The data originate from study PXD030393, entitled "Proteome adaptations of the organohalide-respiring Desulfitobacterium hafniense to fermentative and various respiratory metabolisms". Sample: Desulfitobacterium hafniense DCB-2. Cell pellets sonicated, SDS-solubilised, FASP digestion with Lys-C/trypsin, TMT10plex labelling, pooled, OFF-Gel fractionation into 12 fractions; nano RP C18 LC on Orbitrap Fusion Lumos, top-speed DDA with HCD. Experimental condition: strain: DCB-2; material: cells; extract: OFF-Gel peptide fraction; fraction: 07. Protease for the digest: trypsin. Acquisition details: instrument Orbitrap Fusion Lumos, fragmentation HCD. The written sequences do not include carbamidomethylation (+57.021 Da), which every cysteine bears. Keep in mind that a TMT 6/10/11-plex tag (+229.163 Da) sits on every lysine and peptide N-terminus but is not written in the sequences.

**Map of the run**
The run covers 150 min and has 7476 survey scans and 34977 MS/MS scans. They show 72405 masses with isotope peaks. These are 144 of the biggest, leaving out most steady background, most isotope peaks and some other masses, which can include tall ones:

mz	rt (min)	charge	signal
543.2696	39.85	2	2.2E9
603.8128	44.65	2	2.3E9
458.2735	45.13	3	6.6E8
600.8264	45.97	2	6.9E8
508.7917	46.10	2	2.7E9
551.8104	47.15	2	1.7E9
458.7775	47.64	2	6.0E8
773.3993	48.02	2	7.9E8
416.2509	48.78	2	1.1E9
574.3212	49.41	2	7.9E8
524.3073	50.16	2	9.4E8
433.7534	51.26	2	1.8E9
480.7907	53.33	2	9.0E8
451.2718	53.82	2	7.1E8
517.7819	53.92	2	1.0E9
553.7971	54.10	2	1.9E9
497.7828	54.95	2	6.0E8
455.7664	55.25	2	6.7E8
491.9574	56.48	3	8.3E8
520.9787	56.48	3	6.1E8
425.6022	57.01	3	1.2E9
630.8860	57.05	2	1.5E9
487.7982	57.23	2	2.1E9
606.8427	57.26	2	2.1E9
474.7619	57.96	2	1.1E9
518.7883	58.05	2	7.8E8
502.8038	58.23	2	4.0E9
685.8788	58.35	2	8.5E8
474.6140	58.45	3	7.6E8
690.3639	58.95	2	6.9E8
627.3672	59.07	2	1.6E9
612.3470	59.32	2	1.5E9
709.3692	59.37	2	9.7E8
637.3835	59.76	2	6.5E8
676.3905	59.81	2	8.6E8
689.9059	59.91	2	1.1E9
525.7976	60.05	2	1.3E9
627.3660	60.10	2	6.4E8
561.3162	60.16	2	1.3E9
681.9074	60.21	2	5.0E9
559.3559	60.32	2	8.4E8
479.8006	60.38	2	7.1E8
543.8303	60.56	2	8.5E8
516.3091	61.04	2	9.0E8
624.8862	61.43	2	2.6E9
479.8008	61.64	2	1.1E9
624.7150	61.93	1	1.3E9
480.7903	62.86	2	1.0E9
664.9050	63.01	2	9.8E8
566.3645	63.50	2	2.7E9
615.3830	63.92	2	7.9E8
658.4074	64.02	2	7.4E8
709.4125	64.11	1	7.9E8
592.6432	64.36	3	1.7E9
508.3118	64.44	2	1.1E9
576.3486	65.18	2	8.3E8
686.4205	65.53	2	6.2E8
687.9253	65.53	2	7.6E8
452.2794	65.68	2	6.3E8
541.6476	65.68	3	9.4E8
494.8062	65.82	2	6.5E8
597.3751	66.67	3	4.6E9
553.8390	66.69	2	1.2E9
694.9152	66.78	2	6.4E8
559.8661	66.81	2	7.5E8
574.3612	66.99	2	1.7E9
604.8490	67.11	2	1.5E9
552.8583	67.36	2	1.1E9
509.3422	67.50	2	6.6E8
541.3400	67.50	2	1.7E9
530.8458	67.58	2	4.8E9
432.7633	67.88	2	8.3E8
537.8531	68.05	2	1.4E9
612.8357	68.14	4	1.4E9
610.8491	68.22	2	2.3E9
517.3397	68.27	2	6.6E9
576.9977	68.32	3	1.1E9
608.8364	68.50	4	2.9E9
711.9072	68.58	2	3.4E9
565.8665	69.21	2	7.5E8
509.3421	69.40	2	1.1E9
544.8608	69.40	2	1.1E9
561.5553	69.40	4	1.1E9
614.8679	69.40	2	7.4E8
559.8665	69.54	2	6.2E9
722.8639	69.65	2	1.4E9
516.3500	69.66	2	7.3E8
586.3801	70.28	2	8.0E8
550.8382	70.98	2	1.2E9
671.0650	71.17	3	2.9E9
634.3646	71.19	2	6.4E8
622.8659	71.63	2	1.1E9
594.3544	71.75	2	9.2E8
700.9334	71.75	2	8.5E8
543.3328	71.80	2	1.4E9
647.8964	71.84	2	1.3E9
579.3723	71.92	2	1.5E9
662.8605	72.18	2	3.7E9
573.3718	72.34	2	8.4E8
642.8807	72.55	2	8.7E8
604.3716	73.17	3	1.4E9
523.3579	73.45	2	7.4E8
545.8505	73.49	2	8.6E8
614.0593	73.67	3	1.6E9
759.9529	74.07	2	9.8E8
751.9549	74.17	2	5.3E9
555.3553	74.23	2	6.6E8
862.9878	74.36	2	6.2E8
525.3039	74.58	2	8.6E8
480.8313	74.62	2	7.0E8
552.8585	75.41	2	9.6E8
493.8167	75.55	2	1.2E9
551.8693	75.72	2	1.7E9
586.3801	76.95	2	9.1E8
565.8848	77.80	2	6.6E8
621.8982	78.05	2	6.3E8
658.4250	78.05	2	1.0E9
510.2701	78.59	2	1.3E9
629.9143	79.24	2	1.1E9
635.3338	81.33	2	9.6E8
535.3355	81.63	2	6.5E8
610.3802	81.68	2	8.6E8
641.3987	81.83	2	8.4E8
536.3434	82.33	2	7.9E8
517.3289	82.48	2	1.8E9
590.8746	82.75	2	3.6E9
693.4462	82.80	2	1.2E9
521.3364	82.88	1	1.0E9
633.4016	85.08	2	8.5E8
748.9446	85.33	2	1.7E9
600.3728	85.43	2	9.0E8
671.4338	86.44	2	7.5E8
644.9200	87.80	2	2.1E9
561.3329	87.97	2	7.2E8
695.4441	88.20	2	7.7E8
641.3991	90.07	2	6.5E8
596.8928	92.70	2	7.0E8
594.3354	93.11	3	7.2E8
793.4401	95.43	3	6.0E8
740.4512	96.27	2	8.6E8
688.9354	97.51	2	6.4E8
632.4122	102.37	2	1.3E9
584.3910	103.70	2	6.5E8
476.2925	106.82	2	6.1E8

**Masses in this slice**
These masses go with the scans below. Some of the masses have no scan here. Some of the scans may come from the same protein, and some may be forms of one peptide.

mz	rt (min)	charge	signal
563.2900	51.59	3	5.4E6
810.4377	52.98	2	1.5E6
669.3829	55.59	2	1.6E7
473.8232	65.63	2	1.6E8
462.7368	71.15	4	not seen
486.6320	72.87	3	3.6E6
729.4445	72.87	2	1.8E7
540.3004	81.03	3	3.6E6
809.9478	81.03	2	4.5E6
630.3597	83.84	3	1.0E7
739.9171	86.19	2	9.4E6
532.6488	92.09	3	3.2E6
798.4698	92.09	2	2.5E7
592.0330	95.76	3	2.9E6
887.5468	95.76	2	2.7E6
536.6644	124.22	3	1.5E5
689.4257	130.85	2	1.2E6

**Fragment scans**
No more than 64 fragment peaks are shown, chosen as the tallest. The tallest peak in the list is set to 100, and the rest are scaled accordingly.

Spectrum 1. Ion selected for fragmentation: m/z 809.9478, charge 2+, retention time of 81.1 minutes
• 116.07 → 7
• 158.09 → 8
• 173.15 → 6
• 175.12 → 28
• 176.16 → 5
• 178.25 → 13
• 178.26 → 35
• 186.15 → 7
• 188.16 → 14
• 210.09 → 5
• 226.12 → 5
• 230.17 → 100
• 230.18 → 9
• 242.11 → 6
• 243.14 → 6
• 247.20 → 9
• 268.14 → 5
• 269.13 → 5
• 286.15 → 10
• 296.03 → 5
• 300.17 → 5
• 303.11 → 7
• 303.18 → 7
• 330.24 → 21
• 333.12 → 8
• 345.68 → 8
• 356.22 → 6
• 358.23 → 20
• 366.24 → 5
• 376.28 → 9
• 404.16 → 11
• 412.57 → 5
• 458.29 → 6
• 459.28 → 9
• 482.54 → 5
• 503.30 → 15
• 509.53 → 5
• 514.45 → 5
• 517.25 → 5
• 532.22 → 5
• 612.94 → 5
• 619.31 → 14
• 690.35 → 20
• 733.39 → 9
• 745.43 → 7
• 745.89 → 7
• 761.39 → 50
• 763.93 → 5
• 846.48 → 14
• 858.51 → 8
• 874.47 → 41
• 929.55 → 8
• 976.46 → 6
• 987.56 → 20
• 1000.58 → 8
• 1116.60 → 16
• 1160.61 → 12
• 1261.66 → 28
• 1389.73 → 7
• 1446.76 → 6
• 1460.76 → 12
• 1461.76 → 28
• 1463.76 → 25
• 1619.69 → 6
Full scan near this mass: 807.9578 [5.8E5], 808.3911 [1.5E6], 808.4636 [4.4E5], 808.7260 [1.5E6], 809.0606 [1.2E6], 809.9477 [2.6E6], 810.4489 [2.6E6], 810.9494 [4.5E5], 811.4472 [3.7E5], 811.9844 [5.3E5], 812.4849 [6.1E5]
What each peak is: 175.12 -> y1, 303.18 -> y2, 503.30 -> y4, 745.43 -> y6, 858.51 -> y7, 929.55 -> y8, 1000.58 -> y9, 1160.61 -> y10, 1261.66 -> y11, 358.23 -> b1, 459.28 -> b2, 619.31 -> b3, 690.35 -> b4, 761.39 -> b5, 874.47 -> b6, 987.56 -> b7, 1116.60 -> b8, 158.09 -> y1-NH3, 286.15 -> y2-NH3, 330.24 -> a1, 733.39 -> a5, 846.48 -> a6, 243.14 -> internal LE, 303.11 -> internal CAA, 333.12 -> internal TCA, 356.22 -> internal LLE, 404.16 -> internal TCAA, 230.17 -> tag ion
Top candidate: QTCAALLEVTQR (99%)

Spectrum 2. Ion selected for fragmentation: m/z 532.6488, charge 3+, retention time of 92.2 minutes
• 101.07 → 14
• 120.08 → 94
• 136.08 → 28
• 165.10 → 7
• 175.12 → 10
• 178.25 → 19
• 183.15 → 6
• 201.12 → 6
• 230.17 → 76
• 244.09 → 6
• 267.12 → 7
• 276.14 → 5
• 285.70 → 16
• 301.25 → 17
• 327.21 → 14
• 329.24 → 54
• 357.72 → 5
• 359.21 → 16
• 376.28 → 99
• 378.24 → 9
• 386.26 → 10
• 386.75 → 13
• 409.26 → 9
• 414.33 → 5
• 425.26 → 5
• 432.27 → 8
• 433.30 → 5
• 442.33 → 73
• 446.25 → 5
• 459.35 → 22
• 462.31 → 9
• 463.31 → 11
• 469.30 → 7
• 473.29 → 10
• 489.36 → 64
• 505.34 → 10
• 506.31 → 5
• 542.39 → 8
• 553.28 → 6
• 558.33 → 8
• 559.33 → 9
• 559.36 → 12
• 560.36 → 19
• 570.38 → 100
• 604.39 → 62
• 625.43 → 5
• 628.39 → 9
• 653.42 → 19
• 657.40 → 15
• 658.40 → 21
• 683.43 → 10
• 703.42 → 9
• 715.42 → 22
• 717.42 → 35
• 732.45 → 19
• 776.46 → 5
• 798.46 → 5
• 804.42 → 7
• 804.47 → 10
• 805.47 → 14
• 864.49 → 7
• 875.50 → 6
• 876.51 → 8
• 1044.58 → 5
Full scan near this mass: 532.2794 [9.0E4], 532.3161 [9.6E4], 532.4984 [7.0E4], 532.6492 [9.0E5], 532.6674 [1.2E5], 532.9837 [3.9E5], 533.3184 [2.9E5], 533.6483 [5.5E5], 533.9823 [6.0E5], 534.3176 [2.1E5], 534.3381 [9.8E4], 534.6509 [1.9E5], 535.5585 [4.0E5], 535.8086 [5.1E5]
What each peak is: 376.28 -> y1, 489.36 -> y2, 604.39 -> y3, 732.45 -> y4, 329.24 -> b1, 442.33 -> b2, 570.38 -> b3, 717.42 -> b4, 864.49 -> b5, 715.42 -> y4-NH3, 357.72 -> y4-H2O++, 653.42 -> b4-CH4SO, 301.25 -> a1, 414.33 -> a2, 542.39 -> a3, 244.09 -> internal QD, 276.14 -> internal FQ, 101.07 -> Q immonium, 120.08 -> F immonium, 230.17 -> tag ion
Top candidate: VIQM[Oxidation]FQDIK (99%)
Another precursor seems to contribute: SEIVFAYPSK (3+), giving 446.25 -> b2, 463.31 -> y2, 559.33 -> b3, 560.36 -> y3, 658.40 -> b4, 805.47 -> b5, 876.51 -> b6

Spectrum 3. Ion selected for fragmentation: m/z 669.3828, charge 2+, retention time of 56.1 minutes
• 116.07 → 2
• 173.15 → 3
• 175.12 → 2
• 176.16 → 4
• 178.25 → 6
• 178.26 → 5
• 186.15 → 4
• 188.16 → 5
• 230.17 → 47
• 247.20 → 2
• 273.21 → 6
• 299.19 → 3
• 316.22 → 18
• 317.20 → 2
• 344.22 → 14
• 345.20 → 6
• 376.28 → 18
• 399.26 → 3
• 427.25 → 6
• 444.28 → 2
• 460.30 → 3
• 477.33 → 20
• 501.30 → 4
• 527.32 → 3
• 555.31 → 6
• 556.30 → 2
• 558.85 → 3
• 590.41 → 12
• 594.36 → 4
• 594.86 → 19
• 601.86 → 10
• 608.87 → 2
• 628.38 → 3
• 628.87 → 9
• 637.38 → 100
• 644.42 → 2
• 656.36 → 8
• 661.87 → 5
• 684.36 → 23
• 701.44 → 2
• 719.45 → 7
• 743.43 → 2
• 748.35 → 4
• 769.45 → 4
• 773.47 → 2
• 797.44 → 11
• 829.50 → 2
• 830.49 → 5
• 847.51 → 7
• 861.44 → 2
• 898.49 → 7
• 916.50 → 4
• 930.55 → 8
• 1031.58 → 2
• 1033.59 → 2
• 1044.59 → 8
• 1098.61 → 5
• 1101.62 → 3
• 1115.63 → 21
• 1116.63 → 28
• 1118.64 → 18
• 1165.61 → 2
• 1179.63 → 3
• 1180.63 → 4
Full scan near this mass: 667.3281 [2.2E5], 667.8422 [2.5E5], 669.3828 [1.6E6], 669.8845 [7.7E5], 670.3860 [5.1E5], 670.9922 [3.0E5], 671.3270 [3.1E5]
What each peak is: 376.28 -> y1, 477.33 -> y2, 590.41 -> y3, 719.45 -> y4, 847.51 -> y5, 344.22 -> b1, 748.35 -> b4, 861.44 -> b5, 460.30 -> y2-NH3, 701.44 -> y4-H2O, 829.50 -> y5-H2O, 830.49 -> y5-NH3, 930.55 -> y6-CH4SO, 427.25 -> b2-CH4SO, 555.31 -> b3-CH4SO, 684.36 -> b4-CH4SO, 797.44 -> b5-CH4SO, 898.49 -> b6-CH4SO, 316.22 -> a1, 637.38 -> p-CH4SO++, 230.17 -> tag ion
Top candidate: NM[Oxidation]QQ[Deamidated]ITK (98%)

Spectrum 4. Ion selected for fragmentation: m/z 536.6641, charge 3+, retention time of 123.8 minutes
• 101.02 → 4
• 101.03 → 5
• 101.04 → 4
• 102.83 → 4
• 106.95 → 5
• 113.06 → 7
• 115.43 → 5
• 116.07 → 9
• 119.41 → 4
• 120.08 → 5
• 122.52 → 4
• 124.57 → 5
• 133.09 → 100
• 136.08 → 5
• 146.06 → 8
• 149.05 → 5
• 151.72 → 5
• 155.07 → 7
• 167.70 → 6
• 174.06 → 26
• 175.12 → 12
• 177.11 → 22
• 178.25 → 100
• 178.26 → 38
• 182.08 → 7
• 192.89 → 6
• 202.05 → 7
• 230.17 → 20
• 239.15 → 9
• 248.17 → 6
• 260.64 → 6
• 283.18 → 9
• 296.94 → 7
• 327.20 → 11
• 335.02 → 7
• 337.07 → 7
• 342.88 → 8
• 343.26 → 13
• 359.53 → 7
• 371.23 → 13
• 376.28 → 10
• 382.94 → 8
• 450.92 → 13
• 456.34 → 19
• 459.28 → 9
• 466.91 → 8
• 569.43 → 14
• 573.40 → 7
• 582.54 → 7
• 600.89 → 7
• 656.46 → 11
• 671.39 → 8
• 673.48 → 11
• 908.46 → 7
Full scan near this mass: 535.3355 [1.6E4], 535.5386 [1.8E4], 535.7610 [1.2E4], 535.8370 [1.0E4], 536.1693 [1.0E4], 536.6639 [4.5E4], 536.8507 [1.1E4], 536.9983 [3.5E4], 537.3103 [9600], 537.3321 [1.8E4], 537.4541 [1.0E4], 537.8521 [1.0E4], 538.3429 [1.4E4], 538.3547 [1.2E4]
What each peak is: none made
Top candidate: none found

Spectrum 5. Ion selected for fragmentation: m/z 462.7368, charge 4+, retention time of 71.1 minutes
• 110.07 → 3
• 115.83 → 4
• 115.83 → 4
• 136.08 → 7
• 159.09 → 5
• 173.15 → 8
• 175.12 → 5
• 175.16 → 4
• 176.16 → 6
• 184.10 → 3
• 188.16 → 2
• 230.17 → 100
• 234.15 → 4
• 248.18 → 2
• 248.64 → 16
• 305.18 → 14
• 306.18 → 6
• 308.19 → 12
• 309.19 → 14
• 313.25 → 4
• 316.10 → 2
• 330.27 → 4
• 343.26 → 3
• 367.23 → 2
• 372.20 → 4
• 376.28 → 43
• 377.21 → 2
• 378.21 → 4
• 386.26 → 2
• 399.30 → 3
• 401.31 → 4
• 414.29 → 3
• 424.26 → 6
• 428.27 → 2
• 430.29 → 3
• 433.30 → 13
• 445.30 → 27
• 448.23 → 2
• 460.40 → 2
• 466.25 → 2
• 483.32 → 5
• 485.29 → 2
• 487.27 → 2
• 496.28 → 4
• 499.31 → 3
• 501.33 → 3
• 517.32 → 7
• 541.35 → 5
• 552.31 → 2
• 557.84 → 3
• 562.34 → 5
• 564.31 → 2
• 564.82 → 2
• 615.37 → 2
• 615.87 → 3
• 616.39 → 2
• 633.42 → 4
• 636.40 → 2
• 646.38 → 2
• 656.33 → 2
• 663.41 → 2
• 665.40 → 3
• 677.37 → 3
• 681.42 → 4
What each peak is: 175.12 -> y1, 448.23 -> y3, 367.23 -> b1, 552.31 -> b3, 665.40 -> b4, 110.07 -> H immonium, 159.09 -> W immonium, 230.17 -> tag ion
Top candidate: HANLHWAEPDWSR (90%)

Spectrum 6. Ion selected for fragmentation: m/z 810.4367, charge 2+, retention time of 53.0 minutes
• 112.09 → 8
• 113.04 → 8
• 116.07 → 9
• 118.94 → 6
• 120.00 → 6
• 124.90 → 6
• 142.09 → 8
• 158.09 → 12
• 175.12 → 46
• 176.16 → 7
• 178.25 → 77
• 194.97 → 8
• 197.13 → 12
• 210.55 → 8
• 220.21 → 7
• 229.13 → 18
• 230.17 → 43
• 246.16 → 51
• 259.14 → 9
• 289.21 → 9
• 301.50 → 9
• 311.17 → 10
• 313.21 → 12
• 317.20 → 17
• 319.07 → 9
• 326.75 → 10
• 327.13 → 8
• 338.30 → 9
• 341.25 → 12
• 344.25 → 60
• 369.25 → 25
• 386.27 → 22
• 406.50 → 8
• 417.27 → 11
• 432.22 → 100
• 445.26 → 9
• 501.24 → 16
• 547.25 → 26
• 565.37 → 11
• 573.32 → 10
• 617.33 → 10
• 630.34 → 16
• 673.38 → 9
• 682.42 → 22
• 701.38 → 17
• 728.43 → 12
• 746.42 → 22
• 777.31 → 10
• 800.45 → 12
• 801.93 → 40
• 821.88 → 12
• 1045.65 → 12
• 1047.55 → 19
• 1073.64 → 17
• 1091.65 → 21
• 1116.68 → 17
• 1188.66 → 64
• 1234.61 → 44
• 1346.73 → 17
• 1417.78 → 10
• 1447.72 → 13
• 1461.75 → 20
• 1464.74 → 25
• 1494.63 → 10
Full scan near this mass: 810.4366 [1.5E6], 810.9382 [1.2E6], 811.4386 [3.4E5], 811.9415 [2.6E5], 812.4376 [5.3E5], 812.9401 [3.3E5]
What each peak is: 175.12 -> y1, 1047.55 -> y10, 317.20 -> b1, 445.26 -> b2, 573.32 -> b3, 630.34 -> b4, 701.38 -> b5, 800.45 -> b6, 158.09 -> y1-NH3, 259.14 -> y2-NH3, 289.21 -> a1, 417.27 -> a2, 673.38 -> a5, 801.93 -> p-NH3++, 112.09 -> R-NH3 immonium, 230.17 -> tag ion
Top candidate: SQQGAVSSQEITR (85%) / other (15%)

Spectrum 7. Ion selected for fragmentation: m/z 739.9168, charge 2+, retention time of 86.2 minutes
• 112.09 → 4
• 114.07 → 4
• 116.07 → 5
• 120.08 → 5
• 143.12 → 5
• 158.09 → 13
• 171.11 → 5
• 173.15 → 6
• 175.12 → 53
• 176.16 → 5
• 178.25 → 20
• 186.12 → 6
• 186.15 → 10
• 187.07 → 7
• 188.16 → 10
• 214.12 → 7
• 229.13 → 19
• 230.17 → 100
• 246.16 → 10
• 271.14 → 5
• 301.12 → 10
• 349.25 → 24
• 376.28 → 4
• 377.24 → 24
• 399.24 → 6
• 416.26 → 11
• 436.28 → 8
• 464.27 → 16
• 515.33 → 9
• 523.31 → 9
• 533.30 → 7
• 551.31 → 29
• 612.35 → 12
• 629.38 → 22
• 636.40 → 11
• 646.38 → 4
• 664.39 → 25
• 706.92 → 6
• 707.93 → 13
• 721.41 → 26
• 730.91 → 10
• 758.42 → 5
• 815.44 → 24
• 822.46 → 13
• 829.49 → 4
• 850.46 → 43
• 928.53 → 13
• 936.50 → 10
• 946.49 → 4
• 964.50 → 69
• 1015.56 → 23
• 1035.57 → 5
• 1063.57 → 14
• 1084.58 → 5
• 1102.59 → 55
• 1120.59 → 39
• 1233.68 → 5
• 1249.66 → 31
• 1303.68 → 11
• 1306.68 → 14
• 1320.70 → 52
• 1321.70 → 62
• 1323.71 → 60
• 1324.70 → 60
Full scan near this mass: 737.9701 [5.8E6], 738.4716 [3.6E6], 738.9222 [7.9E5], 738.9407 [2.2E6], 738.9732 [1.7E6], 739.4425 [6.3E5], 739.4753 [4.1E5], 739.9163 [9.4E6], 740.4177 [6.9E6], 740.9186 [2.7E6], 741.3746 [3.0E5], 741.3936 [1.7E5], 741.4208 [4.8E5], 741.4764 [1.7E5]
What each peak is: 175.12 -> y1, 246.16 -> y2, 416.26 -> y4, 515.33 -> y5, 629.38 -> y6, 758.42 -> y7, 815.44 -> y8, 928.53 -> y9, 1015.56 -> y10, 1102.59 -> y11, 377.24 -> b1, 464.27 -> b2, 551.31 -> b3, 664.39 -> b4, 721.41 -> b5, 850.46 -> b6, 964.50 -> b7, 1063.57 -> b8, 1120.59 -> b9, 1233.68 -> b10, 158.09 -> y1-NH3, 229.13 -> y2-NH3, 399.24 -> y4-NH3, 612.35 -> y6-NH3, 1084.58 -> y11-H2O, 533.30 -> b3-H2O, 646.38 -> b4-H2O, 946.49 -> b7-H2O, 349.25 -> a1, 436.28 -> a2, 523.31 -> a3, 636.40 -> a4, 822.46 -> a6, 936.50 -> a7, 1035.57 -> a8, 730.91 -> p-H2O++, 143.12 -> internal LG-CO, 171.11 -> internal LG, 186.12 -> internal NV-CO, 187.07 -> internal GE, 214.12 -> internal NV, 271.14 -> internal NVG, 301.12 -> internal GEN, 112.09 -> R-NH3 immonium, 120.08 -> F immonium, 230.17 -> tag ion
Top candidate: FSSLGENVGIAR (99%)

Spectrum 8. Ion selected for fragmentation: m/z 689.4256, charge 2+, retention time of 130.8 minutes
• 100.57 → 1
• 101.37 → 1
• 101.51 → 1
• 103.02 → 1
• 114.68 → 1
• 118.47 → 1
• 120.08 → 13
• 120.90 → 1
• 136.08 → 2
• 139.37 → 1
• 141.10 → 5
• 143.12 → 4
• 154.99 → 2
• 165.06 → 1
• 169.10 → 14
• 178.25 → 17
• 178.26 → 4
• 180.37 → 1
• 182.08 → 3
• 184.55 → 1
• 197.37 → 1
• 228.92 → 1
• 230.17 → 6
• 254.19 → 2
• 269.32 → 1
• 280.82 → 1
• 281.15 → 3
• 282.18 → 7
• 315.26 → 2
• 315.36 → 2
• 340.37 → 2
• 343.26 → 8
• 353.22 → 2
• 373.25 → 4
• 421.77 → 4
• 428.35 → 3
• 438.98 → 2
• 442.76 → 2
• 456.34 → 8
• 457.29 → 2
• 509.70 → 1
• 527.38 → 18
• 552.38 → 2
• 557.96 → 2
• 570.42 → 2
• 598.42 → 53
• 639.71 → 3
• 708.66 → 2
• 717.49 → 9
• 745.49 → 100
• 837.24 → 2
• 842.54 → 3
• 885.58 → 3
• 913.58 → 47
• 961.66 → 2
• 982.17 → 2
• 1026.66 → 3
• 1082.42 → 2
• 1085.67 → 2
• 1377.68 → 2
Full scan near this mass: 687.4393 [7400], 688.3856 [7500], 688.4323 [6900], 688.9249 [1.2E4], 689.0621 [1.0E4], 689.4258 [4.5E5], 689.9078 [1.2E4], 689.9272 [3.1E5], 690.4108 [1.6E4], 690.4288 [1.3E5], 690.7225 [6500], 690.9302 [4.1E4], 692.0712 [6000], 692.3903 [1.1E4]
What each peak is: 182.08 -> y1, 281.15 -> y2, 343.26 -> b1, 456.34 -> b2, 527.38 -> b3, 598.42 -> b4, 745.49 -> b5, 842.54 -> b6, 913.58 -> b7, 1026.66 -> b8, 315.26 -> a1, 428.35 -> a2, 570.42 -> a4, 717.49 -> a5, 885.58 -> a7, 141.10 -> internal PA-CO, 169.10 -> internal PA, 282.18 -> internal PAL, 353.22 -> internal PALA, 120.08 -> F immonium, 136.08 -> Y immonium, 230.17 -> tag ion
Top candidate: LIAAFPALAVY (99%)

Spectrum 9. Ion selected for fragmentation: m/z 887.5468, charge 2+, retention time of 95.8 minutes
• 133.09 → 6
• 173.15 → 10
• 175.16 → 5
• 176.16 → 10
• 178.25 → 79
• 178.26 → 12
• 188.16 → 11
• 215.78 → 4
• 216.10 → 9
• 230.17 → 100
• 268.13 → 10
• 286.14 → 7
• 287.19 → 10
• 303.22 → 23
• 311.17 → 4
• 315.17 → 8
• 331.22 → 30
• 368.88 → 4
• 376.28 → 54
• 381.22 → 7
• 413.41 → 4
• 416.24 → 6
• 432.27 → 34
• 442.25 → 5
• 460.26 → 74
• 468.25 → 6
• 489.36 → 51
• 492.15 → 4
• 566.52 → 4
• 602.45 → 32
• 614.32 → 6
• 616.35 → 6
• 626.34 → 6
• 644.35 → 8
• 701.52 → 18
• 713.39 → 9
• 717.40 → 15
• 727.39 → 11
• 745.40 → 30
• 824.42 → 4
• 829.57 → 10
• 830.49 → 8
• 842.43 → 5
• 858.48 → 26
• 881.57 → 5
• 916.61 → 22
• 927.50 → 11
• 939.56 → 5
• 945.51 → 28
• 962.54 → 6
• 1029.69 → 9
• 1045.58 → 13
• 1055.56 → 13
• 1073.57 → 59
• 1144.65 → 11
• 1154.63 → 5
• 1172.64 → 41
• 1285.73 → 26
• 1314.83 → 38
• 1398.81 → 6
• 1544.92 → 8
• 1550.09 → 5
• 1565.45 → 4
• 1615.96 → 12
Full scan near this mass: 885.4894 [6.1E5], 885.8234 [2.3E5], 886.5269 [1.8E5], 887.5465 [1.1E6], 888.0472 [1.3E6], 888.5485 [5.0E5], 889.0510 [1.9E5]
What each peak is: 376.28 -> y1, 489.36 -> y2, 602.45 -> y3, 701.52 -> y4, 829.57 -> y5, 916.61 -> y6, 1029.69 -> y7, 1314.83 -> y10, 331.22 -> b1, 460.26 -> b2, 644.35 -> b4, 745.40 -> b5, 858.48 -> b6, 945.51 -> b7, 1073.57 -> b8, 1172.64 -> b9, 1285.73 -> b10, 1398.81 -> b11, 442.25 -> b2-H2O, 626.34 -> b4-H2O, 727.39 -> b5-H2O, 927.50 -> b7-H2O, 1055.56 -> b8-H2O, 1154.63 -> b9-H2O, 303.22 -> a1, 432.27 -> a2, 616.35 -> a4, 717.40 -> a5, 830.49 -> a6, 1045.58 -> a8, 1144.65 -> a9, 216.10 -> internal SQ, 268.13 -> internal PST-H2O, 286.14 -> internal PST, 315.17 -> internal SQV, 614.32 -> internal PSTLSQ, 230.17 -> tag ion
Top candidate: TEPSTLSQVILK (99%)

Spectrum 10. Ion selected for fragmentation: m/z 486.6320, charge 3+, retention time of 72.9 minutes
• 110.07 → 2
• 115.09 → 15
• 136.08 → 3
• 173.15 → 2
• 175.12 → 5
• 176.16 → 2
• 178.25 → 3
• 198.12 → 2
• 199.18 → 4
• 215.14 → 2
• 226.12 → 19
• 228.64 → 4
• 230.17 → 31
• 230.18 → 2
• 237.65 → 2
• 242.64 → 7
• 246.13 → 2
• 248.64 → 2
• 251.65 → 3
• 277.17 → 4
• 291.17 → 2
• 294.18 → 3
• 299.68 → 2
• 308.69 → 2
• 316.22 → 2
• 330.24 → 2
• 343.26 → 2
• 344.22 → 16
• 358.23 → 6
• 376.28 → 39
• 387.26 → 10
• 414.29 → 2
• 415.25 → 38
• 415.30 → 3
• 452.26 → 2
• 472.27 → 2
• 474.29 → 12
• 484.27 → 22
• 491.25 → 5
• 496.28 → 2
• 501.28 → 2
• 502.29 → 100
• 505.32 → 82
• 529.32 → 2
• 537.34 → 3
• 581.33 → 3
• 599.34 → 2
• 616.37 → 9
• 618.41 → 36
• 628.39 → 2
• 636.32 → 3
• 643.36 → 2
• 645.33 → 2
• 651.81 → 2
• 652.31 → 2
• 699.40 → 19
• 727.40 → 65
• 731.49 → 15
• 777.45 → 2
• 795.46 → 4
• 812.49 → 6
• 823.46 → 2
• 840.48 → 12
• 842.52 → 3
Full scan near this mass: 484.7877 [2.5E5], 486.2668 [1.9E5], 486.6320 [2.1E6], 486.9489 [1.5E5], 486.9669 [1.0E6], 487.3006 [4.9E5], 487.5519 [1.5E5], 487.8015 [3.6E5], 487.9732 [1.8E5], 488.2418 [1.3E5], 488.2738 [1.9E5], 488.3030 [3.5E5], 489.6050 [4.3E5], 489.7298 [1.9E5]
What each peak is: 376.28 -> y1, 505.32 -> y2, 618.41 -> y3, 731.49 -> y4, 344.22 -> b1, 415.25 -> b2, 502.29 -> b3, 599.34 -> b4, 727.40 -> b5, 840.48 -> b6, 842.52 -> y5-NH3, 484.27 -> b3-H2O, 581.33 -> b4-H2O, 823.46 -> b6-NH3, 316.22 -> a1, 387.26 -> a2, 474.29 -> a3, 699.40 -> a5, 812.49 -> a6, 198.12 -> internal PQ-CO, 226.12 -> internal PQ, 230.17 -> tag ion
Top candidate: NASPQLIEK (99%)

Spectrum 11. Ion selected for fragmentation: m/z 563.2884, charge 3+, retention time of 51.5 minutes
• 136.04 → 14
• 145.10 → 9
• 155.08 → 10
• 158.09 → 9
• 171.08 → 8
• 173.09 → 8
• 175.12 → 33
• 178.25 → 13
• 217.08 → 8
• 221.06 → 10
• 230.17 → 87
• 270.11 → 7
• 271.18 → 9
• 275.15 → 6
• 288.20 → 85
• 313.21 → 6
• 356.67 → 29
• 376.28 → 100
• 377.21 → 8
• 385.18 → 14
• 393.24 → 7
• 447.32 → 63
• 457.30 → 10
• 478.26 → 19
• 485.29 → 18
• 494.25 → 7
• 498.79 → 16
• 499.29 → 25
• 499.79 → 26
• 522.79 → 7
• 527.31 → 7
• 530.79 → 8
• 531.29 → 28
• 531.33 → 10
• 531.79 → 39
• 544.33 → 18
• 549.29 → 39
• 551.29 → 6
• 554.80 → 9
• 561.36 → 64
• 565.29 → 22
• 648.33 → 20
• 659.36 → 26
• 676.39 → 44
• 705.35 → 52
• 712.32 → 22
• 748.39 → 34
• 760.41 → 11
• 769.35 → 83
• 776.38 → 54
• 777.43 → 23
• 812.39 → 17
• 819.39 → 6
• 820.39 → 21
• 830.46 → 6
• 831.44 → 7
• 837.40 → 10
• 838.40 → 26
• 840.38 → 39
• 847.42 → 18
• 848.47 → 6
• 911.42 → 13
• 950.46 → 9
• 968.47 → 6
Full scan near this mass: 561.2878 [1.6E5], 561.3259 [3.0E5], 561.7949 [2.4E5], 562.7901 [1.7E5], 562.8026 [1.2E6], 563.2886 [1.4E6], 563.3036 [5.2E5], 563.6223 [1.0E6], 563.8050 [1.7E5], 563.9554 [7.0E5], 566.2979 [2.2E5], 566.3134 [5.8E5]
What each peak is: 376.28 -> y1, 447.32 -> y2, 561.36 -> y3, 676.39 -> y4, 777.43 -> y5, 848.47 -> y6, 648.33 -> y11++, 494.25 -> b2, 565.29 -> b3, 712.32 -> b4, 769.35 -> b5, 840.38 -> b6, 911.42 -> b7, 544.33 -> y3-NH3, 659.36 -> y4-NH3, 760.41 -> y5-NH3, 830.46 -> y6-H2O, 831.44 -> y6-NH3, 705.35 -> b5-CH4SO, 776.38 -> b6-CH4SO, 847.42 -> b7-CH4SO, 812.39 -> a6, 230.17 -> tag ion
Top candidate: M[Dioxidation]TAM[Oxidation]GAATDNAK (90%)

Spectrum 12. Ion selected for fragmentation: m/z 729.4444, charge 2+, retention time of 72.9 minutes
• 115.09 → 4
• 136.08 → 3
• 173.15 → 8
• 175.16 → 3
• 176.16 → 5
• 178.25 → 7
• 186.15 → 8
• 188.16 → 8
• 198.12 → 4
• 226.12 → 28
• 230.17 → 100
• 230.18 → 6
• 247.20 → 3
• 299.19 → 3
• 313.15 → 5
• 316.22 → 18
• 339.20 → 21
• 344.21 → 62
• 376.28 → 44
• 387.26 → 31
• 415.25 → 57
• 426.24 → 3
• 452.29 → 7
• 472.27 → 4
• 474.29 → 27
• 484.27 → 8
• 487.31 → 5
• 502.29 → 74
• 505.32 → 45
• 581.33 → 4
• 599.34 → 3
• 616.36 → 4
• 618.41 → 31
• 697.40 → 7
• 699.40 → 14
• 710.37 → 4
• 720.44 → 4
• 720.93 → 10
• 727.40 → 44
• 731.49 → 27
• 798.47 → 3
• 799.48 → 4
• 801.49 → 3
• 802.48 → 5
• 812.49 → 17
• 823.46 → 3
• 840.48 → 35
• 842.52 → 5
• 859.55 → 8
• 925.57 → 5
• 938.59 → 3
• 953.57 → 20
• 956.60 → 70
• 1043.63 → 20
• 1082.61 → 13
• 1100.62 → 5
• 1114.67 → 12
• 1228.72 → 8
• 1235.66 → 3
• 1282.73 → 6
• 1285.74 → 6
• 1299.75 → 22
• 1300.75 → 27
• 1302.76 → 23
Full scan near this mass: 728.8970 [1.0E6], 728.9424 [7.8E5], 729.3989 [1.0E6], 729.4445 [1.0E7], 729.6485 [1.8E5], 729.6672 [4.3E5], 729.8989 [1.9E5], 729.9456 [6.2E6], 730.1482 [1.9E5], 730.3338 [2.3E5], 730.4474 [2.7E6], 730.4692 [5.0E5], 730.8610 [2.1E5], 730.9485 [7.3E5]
The same neutral mass as scan 10, at another charge and at about the same time. Shared peaks include that scan's b3, b4, b5, b6, y1, y2, y3 and y4.
What each peak is: 376.28 -> y1, 505.32 -> y2, 618.41 -> y3, 731.49 -> y4, 859.55 -> y5, 956.60 -> y6, 1043.63 -> y7, 1114.67 -> y8, 344.21 -> b1, 415.25 -> b2, 502.29 -> b3, 599.34 -> b4, 727.40 -> b5, 840.48 -> b6, 953.57 -> b7, 1082.61 -> b8, 487.31 -> y2-H2O, 842.52 -> y5-NH3, 938.59 -> y6-H2O, 484.27 -> b3-H2O, 581.33 -> b4-H2O, 710.37 -> b5-NH3, 823.46 -> b6-NH3, 316.22 -> a1, 387.26 -> a2, 474.29 -> a3, 699.40 -> a5, 812.49 -> a6, 925.57 -> a7, 720.44 -> p-H2O++, 720.93 -> p-NH3++, 198.12 -> internal PQ-CO, 226.12 -> internal PQ, 313.15 -> internal SPQ, 339.20 -> internal PQL, 426.24 -> internal SPQL, 452.29 -> internal PQLI, 230.17 -> tag ion
Top candidate: NASPQLIEK (99%)

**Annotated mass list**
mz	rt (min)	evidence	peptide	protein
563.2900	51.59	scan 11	M[Dioxidation]TAM[Oxidation]GAATDNAK	atpG
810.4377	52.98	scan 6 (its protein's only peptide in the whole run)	SQQGAVSSQEITR	Methyl-accepting chemotaxis sensory transducer (B8G0E6) (rests on one peptide)
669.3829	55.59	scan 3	NM[Oxidation]QQ[Deamidated]ITK	atpG
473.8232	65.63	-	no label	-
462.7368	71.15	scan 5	HANLHWAEPDWSR	N(6)-L-threonylcarbamoyladenine synthase (B8FQ60)
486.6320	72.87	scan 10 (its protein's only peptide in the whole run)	NASPQLIEK	Cob(I)alamin adenosyltransferase (B8FYV8) (rests on one peptide)
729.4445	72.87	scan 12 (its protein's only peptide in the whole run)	NASPQLIEK	Cob(I)alamin adenosyltransferase (B8FYV8) (rests on one peptide)
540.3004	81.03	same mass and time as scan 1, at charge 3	QTCAALLEVTQR	Radical SAM domain protein (B8G0A3)
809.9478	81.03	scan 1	QTCAALLEVTQR	Radical SAM domain protein (B8G0A3)
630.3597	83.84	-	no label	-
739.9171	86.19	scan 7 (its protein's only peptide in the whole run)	FSSLGENVGIAR	spoIIAB (rests on one peptide)
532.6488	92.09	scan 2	VIQM[Oxidation]FQDIK	Citrate synthase (B8FY79)
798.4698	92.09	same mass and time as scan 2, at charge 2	VIQM[Oxidation]FQDIK	Citrate synthase (B8FY79)
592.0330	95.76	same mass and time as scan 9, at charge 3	TEPSTLSQVILK	Uncharacterized protein (B8G0S5)
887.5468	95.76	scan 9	TEPSTLSQVILK	Uncharacterized protein (B8G0S5)
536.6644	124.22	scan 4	no label	-
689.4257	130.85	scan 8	LIAAFPALAVY	Citrate synthase (B8FY79)

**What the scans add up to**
- Scans 2 and 8: 2 peptides of Citrate synthase (Dhaf_0903, B8FY79). These scans cover residues 179-189 and 289-297 of its 455 residues.
- Scans 3 and 11: 2 peptides of ATP synthase gamma chain (atpG, B8FZ35). These scans cover residues 16-22 and 237-248 of its 281 residues.